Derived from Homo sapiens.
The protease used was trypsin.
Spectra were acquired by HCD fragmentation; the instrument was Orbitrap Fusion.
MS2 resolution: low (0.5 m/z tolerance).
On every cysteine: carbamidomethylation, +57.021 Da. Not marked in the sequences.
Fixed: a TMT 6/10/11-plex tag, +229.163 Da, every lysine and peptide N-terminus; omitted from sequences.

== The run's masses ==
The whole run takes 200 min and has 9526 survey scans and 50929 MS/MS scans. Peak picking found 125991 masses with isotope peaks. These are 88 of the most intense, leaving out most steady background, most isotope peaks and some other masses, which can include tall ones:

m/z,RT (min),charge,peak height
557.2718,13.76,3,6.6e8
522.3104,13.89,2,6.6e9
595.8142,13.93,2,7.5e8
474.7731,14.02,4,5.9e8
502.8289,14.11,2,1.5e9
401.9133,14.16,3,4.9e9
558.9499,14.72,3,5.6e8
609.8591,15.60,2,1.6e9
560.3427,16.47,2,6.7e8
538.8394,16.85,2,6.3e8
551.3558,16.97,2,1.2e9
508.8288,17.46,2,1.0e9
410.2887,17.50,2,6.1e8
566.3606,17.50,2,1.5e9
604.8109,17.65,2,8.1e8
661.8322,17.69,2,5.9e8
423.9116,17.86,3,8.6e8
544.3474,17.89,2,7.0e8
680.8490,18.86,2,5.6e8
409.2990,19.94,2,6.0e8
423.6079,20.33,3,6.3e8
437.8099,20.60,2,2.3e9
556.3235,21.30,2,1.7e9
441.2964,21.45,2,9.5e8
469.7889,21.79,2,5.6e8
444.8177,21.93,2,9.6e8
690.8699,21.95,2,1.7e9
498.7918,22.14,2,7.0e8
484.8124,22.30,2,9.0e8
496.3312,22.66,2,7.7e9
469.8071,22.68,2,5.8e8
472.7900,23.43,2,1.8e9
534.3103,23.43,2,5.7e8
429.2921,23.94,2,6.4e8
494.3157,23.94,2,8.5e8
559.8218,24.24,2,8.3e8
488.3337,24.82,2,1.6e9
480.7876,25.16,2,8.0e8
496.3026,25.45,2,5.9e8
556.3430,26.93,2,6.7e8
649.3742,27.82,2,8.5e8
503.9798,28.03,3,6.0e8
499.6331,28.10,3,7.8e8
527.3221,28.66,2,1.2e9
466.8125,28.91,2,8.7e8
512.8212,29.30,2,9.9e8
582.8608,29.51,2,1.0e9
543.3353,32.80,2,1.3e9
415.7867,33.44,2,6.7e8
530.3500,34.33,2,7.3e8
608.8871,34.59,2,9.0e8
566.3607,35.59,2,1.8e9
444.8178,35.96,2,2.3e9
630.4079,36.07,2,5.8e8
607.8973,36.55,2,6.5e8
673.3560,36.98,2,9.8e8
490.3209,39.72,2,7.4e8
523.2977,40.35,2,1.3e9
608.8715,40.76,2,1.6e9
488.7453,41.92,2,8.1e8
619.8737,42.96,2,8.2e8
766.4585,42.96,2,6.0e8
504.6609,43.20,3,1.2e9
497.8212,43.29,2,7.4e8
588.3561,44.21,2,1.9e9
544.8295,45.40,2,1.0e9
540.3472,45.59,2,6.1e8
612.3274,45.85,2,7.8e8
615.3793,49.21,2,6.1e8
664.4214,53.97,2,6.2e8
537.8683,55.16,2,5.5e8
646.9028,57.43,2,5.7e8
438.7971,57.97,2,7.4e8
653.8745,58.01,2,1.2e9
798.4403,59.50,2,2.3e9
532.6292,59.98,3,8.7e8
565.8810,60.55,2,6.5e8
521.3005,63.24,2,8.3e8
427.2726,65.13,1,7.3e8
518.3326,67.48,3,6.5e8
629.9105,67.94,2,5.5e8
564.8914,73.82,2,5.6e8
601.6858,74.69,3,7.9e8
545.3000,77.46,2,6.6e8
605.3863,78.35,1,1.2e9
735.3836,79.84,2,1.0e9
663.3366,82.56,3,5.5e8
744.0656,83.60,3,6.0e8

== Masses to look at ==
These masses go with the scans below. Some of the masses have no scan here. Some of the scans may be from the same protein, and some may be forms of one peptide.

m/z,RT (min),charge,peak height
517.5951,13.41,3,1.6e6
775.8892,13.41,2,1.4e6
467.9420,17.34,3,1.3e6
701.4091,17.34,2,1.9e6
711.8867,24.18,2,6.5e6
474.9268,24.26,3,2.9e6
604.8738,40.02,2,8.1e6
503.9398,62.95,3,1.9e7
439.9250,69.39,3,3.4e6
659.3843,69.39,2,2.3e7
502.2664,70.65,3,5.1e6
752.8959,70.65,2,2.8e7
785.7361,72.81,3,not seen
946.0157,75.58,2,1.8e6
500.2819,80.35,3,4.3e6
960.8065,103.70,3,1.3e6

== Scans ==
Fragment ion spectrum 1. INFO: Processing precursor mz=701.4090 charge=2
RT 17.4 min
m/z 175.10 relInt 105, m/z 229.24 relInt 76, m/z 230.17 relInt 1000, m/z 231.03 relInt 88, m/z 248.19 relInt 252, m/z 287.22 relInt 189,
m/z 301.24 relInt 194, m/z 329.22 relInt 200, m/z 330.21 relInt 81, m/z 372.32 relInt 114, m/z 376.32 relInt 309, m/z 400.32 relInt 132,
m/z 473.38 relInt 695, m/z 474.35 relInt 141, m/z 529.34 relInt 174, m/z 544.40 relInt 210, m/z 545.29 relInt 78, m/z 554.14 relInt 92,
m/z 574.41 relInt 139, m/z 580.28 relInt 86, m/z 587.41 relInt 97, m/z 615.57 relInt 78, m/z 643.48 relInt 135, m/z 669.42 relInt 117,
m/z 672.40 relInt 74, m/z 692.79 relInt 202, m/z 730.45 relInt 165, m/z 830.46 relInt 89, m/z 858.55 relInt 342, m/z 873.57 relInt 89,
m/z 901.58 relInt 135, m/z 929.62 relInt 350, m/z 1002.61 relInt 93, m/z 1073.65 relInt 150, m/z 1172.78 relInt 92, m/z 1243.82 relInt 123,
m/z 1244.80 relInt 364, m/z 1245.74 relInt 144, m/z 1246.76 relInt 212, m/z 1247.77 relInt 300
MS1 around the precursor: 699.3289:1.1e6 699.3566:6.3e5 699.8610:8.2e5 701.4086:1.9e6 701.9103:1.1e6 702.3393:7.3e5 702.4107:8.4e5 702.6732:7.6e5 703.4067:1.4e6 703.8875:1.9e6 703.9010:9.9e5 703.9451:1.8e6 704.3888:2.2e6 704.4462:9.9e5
Call: GIENSQAPK [firm, 99%]
Assignments: 287.22 is b(1), 372.32 is a(2), 376.32 is y(1), 400.32 is b(2), 473.38 is y(2), 474.35 is y(2) isotope, 529.34 is b(3), 544.40 is y(3), 545.29 is y(3) isotope, 615.57 is a(4), 643.48 is b(4), 672.40 is y(4), 730.45 is b(5), 830.46 is a(6), 858.55 is b(6), 873.57 is y(6), 901.58 is a(7), 929.62 is b(7), 1002.61 is y(7)

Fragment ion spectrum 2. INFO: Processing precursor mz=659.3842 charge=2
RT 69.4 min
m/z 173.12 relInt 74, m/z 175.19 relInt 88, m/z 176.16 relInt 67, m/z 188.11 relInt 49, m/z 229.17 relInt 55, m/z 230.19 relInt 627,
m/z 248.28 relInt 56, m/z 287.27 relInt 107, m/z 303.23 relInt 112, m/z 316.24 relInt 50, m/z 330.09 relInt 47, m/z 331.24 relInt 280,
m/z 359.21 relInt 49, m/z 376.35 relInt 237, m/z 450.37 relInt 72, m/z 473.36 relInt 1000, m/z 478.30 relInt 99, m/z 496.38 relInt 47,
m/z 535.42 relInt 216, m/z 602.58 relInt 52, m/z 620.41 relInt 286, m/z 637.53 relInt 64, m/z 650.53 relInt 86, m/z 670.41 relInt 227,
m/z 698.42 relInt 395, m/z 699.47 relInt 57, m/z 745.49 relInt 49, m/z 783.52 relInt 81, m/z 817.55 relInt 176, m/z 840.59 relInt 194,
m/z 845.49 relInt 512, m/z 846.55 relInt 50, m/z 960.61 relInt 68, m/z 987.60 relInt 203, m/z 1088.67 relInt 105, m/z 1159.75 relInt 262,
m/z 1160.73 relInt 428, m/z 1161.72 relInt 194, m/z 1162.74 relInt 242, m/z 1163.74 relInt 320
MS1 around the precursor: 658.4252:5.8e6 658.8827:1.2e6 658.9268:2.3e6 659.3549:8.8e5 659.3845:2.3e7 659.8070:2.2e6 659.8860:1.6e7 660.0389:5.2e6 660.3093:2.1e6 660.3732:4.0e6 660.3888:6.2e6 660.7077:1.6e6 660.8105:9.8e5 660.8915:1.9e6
Call: TFGYFPK [firm, 99%]
Assignments: 303.23 is a(1), 331.24 is b(1), 359.21 is y(1)-NH3, 376.35 is y(1), 450.37 is a(2), 473.36 is y(2), 478.30 is b(2), 535.42 is b(3), 602.58 is y(3)-H2O, 620.41 is y(3), 650.53 is prec-H2O++, 670.41 is a(4), 698.42 is b(4), 699.47 is b(4) isotope, 783.52 is y(4), 817.55 is a(5), 840.59 is y(5), 845.49 is b(5), 846.55 is b(5) isotope, 987.60 is y(6)

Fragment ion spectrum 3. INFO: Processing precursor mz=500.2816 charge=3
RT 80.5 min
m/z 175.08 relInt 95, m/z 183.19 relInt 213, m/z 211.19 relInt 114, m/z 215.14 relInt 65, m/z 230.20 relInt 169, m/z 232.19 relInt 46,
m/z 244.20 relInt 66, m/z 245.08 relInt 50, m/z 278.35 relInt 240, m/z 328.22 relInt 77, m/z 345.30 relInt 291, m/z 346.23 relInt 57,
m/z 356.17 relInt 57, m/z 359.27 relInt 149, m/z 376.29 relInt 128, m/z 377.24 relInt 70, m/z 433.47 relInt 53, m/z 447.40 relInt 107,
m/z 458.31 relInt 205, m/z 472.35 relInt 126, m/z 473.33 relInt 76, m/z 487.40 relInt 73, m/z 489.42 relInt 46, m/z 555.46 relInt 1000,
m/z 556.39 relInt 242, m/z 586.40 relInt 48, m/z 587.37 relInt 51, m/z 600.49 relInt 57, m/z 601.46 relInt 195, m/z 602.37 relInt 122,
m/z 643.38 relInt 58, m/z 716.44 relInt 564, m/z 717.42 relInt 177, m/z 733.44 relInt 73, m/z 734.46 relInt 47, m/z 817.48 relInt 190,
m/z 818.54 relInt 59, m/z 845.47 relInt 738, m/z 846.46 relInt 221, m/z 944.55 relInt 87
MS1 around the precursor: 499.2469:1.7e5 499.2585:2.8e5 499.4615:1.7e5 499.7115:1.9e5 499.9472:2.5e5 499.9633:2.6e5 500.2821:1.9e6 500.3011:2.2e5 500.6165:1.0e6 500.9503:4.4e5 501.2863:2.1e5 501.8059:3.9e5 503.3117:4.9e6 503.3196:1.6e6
Call: ELEDEVPILGR [firm, 99%]
Assignments: 175.08 is y(1), 215.14 is y(2)-NH3, 232.19 is y(2), 278.35 is y(5)++, 345.30 is y(3), 359.27 is b(1), 458.31 is y(4), 472.35 is b(2), 555.46 is y(5), 556.39 is y(5) isotope, 601.46 is b(3), 716.44 is b(4), 717.42 is b(4) isotope, 845.47 is b(5), 846.46 is b(5) isotope, 944.55 is b(6)

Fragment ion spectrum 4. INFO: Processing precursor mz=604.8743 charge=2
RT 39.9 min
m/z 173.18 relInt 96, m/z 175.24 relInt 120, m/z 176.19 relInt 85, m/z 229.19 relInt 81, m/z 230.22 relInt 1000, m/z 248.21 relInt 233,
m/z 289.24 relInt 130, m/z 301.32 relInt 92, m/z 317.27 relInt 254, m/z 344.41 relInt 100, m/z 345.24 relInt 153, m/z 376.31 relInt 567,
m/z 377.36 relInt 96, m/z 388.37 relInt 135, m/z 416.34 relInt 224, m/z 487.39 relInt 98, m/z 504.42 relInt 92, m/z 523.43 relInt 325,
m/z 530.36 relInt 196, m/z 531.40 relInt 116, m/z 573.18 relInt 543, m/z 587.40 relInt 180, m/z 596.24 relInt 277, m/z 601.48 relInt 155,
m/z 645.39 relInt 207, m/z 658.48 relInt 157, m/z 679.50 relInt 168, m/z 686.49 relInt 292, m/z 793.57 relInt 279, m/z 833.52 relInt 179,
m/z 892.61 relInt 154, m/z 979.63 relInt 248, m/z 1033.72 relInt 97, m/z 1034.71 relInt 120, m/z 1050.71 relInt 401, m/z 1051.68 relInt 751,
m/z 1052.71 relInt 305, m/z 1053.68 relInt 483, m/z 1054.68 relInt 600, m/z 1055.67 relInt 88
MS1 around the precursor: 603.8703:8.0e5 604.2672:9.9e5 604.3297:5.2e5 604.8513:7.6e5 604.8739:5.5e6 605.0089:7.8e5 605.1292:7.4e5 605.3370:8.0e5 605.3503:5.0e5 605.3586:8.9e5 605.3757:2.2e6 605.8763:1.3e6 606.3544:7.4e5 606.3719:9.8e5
Call: SVNGVFK [firm, 99%]
Assignments: 289.24 is a(1), 317.27 is b(1), 376.31 is y(1), 377.36 is y(1) isotope, 388.37 is a(2), 416.34 is b(2), 523.43 is y(2), 530.36 is b(3), 587.40 is b(4), 596.24 is prec-H2O++, 658.48 is a(5), 679.50 is y(4), 686.49 is b(5), 793.57 is y(5), 833.52 is b(6), 892.61 is y(6)

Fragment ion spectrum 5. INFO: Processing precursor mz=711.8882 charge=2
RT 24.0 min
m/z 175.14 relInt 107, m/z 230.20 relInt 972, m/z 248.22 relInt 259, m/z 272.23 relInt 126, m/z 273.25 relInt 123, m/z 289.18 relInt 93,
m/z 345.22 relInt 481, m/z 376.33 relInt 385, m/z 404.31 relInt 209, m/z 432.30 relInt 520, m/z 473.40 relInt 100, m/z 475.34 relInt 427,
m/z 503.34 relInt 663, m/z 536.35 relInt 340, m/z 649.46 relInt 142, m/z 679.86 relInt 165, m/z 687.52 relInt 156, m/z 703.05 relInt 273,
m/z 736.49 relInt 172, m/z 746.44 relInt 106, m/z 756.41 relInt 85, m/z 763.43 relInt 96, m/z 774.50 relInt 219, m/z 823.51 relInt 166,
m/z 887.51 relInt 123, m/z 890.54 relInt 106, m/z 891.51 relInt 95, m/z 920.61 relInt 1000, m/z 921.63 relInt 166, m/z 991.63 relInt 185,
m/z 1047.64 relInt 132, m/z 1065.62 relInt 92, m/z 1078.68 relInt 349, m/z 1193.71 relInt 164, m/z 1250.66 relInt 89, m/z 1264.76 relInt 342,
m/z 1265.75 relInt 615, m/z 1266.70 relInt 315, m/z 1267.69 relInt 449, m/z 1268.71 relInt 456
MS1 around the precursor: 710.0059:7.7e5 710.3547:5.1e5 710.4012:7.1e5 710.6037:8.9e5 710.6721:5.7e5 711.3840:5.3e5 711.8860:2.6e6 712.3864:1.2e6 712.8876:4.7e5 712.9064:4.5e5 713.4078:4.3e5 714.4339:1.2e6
Call: DSAPSSLCK [firm, 99%]
Assignments: 345.22 is b(1), 376.33 is y(1), 404.31 is a(2), 432.30 is b(2), 475.34 is a(3), 503.34 is b(3), 536.35 is y(2), 649.46 is y(3), 687.52 is b(5), 703.05 is prec-H2O++, 736.49 is y(4), 746.44 is a(6), 756.41 is b(6)-H2O, 774.50 is b(6), 823.51 is y(5), 887.51 is b(7), 920.61 is y(6), 921.63 is y(6) isotope, 991.63 is y(7), 1047.64 is b(8), 1078.68 is y(8)

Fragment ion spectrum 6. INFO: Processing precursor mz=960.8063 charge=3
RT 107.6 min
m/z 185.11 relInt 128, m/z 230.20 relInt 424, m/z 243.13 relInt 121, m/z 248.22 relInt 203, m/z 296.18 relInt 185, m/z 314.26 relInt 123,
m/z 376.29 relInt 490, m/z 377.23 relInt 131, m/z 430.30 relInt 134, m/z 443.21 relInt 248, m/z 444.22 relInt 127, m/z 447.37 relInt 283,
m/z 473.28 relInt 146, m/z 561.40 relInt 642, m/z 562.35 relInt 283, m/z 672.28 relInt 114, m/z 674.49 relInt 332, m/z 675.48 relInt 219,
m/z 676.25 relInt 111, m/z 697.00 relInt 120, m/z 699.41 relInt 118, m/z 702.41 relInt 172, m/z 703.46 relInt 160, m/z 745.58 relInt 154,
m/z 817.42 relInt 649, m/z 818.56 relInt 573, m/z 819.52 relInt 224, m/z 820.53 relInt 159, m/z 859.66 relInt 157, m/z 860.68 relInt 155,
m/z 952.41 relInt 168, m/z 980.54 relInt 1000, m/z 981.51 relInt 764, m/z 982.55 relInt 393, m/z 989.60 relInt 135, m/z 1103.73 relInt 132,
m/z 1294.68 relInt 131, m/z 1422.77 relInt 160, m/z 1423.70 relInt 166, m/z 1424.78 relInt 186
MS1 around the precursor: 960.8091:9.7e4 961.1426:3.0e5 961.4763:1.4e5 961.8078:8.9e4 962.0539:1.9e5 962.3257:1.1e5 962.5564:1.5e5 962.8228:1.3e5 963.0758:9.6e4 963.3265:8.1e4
Call: VEEDDYPSEELLEDENAINAK [firm, 99%]
Assignments: 376.29 is y(1), 377.23 is y(1) isotope, 447.37 is y(2), 561.40 is y(3), 562.35 is y(3) isotope, 674.49 is y(4), 702.41 is b(4), 745.58 is y(5), 817.42 is b(5), 859.66 is y(6), 980.54 is b(6), 981.51 is b(6) isotope, 1103.73 is y(8), 1422.77 is b(10), 1423.70 is b(10) isotope

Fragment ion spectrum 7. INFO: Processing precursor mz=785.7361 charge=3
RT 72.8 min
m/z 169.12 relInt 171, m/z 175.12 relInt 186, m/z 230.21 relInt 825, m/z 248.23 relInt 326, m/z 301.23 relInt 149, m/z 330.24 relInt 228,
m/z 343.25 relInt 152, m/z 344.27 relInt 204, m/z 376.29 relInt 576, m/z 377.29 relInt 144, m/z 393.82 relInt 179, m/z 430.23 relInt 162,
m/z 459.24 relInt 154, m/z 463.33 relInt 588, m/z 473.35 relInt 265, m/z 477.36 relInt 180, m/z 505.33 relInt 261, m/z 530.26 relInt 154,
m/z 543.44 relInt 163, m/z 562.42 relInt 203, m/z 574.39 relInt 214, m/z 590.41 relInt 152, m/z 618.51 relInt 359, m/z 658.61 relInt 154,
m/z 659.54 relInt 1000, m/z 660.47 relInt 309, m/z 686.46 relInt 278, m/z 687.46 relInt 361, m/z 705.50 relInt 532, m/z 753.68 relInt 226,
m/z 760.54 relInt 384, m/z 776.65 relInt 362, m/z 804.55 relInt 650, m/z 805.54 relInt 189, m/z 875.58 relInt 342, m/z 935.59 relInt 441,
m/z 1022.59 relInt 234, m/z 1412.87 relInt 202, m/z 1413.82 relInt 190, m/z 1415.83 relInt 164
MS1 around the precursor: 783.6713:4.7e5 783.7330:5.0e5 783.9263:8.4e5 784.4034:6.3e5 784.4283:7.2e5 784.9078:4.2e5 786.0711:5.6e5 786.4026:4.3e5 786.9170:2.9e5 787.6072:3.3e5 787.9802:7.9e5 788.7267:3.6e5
Call: GSMISVMSSEGNADTPVSK [firm, 99%]
Assignments: 330.24 is y(4)++, 376.29 is y(1), 377.29 is y(1) isotope, 463.33 is y(2), 477.36 is a(3), 505.33 is b(3), 562.42 is y(3), 590.41 is a(4), 618.51 is b(4), 658.61 is y(11)-H2O++, 659.54 is y(4), 660.47 is y(4) isotope, 687.46 is b(5)-H2O, 705.50 is b(5) or b(12)++, 760.54 is y(5), 776.65 is y(13)++, 804.55 is b(6), 805.54 is b(6) isotope, 875.58 is y(6), 935.59 is b(7), 1022.59 is b(8)

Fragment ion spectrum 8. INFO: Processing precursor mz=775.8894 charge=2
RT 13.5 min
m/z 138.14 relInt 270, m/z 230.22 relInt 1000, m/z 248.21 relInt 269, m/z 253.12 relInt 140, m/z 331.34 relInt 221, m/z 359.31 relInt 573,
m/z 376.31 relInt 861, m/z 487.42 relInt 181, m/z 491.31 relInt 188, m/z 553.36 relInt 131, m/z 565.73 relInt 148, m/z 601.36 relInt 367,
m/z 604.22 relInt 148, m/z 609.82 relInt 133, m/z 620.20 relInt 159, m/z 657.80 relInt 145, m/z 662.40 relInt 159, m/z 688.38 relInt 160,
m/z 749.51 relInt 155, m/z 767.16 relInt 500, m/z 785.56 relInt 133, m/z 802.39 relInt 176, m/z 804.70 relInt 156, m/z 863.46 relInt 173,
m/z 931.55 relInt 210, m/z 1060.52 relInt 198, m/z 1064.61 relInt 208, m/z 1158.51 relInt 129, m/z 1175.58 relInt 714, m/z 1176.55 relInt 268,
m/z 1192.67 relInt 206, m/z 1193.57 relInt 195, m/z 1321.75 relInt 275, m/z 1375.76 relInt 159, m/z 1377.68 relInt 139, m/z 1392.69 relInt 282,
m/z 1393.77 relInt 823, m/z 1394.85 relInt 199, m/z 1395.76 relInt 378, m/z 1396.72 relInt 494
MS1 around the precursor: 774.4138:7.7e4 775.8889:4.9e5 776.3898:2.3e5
Call: EQNSNEEDK [firm, 99%]
Assignments: 331.34 is a(1), 359.31 is b(1), 376.31 is y(1), 487.42 is b(2), 491.31 is y(2), 601.36 is b(3), 688.38 is b(4), 749.51 is y(4), 767.16 is prec-H2O++, 802.39 is b(5), 863.46 is y(5), 931.55 is b(6), 1060.52 is b(7), 1064.61 is y(7), 1158.51 is b(8)-NH3, 1175.58 is b(8), 1176.55 is b(8) isotope, 1192.67 is y(8), 1193.57 is y(8) isotope

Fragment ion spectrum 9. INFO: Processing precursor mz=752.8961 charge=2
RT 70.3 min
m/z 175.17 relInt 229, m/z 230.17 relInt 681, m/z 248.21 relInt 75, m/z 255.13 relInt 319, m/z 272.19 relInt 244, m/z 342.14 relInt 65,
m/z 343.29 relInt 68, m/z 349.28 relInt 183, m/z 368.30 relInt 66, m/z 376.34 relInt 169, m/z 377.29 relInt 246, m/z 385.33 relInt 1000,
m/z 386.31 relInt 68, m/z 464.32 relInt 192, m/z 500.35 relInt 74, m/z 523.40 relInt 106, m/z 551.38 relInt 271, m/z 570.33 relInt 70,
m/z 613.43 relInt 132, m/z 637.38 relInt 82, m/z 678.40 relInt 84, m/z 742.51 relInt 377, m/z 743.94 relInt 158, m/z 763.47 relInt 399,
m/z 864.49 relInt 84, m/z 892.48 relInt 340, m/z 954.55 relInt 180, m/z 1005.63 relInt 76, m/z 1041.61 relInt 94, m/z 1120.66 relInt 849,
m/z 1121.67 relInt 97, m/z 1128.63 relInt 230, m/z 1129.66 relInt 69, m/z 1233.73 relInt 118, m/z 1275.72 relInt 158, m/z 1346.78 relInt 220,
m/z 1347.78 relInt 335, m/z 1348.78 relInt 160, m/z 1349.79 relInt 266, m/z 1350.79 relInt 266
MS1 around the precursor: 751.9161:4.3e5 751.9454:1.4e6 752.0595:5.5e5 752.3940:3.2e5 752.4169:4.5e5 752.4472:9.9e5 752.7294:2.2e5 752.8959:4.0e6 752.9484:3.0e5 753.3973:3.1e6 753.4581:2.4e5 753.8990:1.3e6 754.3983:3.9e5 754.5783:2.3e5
Call: FSSPDEIDLPR [firm, 99%]
Assignments: 175.17 is y(1), 272.19 is y(2), 349.28 is a(1), 368.30 is y(3)-NH3, 377.29 is b(1), 385.33 is y(3), 386.31 is y(3) isotope, 464.32 is b(2), 500.35 is y(4), 523.40 is a(3), 551.38 is b(3), 613.43 is y(5), 742.51 is y(6), 743.94 is prec-H2O++, 763.47 is b(5), 864.49 is a(6), 892.48 is b(6), 954.55 is y(8), 1005.63 is b(7), 1041.61 is y(9), 1120.66 is b(8), 1121.67 is b(8) isotope, 1128.63 is y(10), 1129.66 is y(10) isotope, 1233.73 is b(9)

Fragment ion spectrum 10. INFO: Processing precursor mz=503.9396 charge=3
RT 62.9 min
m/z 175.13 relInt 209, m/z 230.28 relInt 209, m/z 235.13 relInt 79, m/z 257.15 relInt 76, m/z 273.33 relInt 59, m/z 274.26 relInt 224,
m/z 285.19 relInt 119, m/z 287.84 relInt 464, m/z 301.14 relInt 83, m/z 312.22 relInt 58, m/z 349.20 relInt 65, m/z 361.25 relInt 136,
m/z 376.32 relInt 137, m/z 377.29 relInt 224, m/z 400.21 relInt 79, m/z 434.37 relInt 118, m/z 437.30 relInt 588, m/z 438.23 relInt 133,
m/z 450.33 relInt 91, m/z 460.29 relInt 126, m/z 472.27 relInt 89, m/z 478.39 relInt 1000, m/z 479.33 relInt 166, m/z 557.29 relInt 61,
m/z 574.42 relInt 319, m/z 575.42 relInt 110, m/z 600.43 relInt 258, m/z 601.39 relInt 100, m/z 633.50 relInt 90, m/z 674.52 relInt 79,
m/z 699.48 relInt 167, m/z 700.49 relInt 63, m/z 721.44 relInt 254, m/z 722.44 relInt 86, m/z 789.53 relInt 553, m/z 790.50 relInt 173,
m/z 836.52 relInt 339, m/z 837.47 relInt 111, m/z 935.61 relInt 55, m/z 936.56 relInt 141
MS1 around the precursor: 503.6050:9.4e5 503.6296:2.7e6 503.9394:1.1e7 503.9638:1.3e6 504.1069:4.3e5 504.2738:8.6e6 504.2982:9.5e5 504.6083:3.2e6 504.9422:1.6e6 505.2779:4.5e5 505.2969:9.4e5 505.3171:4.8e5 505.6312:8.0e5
Call: FTPVDFHYVR [firm, 99%]
Assignments: 175.13 is y(1), 257.15 is y(2)-NH3, 274.26 is y(2), 287.84 is y(4)++, 349.20 is a(1), 361.25 is y(5)++, 377.29 is b(1), 437.30 is y(3), 438.23 is y(3) isotope, 450.33 is a(2), 478.39 is b(2), 479.33 is b(2) isotope, 574.42 is y(4), 674.52 is b(4), 721.44 is y(5), 722.44 is y(5) isotope, 789.53 is b(5), 790.50 is b(5) isotope, 836.52 is y(6), 837.47 is y(6) isotope, 935.61 is y(7), 936.56 is b(6)

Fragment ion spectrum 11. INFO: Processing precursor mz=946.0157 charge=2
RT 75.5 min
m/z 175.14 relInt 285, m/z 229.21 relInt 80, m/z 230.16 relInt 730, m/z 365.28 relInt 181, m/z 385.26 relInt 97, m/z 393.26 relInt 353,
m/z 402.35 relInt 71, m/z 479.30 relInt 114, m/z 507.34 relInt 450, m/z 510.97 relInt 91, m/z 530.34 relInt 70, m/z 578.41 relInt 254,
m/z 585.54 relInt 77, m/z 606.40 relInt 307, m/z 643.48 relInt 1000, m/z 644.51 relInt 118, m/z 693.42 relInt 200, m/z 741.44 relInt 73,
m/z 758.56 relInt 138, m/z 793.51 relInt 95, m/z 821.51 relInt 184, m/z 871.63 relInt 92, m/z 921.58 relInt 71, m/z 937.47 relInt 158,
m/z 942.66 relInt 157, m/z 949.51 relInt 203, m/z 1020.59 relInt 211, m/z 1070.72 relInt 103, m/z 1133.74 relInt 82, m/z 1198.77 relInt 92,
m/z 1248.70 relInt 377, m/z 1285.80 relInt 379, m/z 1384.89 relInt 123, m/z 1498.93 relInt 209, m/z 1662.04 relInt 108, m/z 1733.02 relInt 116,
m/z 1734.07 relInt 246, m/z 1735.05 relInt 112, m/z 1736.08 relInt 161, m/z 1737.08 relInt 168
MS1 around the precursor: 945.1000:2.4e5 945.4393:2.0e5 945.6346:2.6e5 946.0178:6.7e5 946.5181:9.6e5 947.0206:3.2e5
Call: YNVSQQALDLQNLR [firm, 99%]
Assignments: 175.14 is y(1), 365.28 is a(1), 385.26 is y(3)-NH3, 393.26 is b(1), 402.35 is y(3), 479.30 is a(2), 507.34 is b(2), 530.34 is y(4), 578.41 is a(3), 606.40 is b(3), 643.48 is y(5), 644.51 is y(5) isotope, 693.42 is b(4), 741.44 is y(6)-NH3, 758.56 is y(6), 793.51 is a(5), 821.51 is b(5), 871.63 is y(7), 921.58 is a(6), 942.66 is y(8), 949.51 is b(6), 1020.59 is b(7), 1070.72 is y(9), 1133.74 is b(8), 1198.77 is y(10), 1248.70 is b(9), 1285.80 is y(11), 1384.89 is y(12), 1498.93 is y(13)

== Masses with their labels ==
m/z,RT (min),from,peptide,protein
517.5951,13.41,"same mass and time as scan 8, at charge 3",EQNSNEEDK,MIA3
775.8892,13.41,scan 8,EQNSNEEDK,MIA3
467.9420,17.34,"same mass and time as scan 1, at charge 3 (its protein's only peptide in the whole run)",GIENSQAPK,IBTK (rests on one peptide)
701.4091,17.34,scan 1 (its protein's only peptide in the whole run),GIENSQAPK,IBTK (rests on one peptide)
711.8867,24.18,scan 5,DSAPSSLCK,NXF2
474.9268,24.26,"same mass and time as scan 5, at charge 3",DSAPSSLCK,NXF2
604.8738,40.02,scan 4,SVNGVFK,NXF2 (or a close relative)
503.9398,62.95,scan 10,FTPVDFHYVR,NXF2
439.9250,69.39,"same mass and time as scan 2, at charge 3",TFGYFPK,MIA3
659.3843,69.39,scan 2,TFGYFPK,MIA3
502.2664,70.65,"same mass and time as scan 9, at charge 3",FSSPDEIDLPR,MIA3
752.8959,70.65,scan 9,FSSPDEIDLPR,MIA3
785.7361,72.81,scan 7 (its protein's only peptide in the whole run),GSMISVMSSEGNADTPVSK,NF1 (rests on one peptide)
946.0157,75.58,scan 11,YNVSQQALDLQNLR,NXF2 (or a close relative)
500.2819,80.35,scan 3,ELEDEVPILGR,MIA3
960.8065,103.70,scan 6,VEEDDYPSEELLEDENAINAK,MIA3

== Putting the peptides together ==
- Scans 2, 3, 6, 8 and 9: 5 peptides of Transport and Golgi organization protein 1 homolog (MIA3, Q5JRA6). These scans cover residues 93-99, 355-363, 632-653 and 720-740 of its 1907 residues.
- Scans 4, 5, 10 and 11: 4 peptides of Nuclear RNA export factor 2 (NXF2, Q9GZY0). These scans cover residues 152-161, 225-238, 431-439 and 499-505 of its 626 residues. 2 of the peptides could also come from a close relative.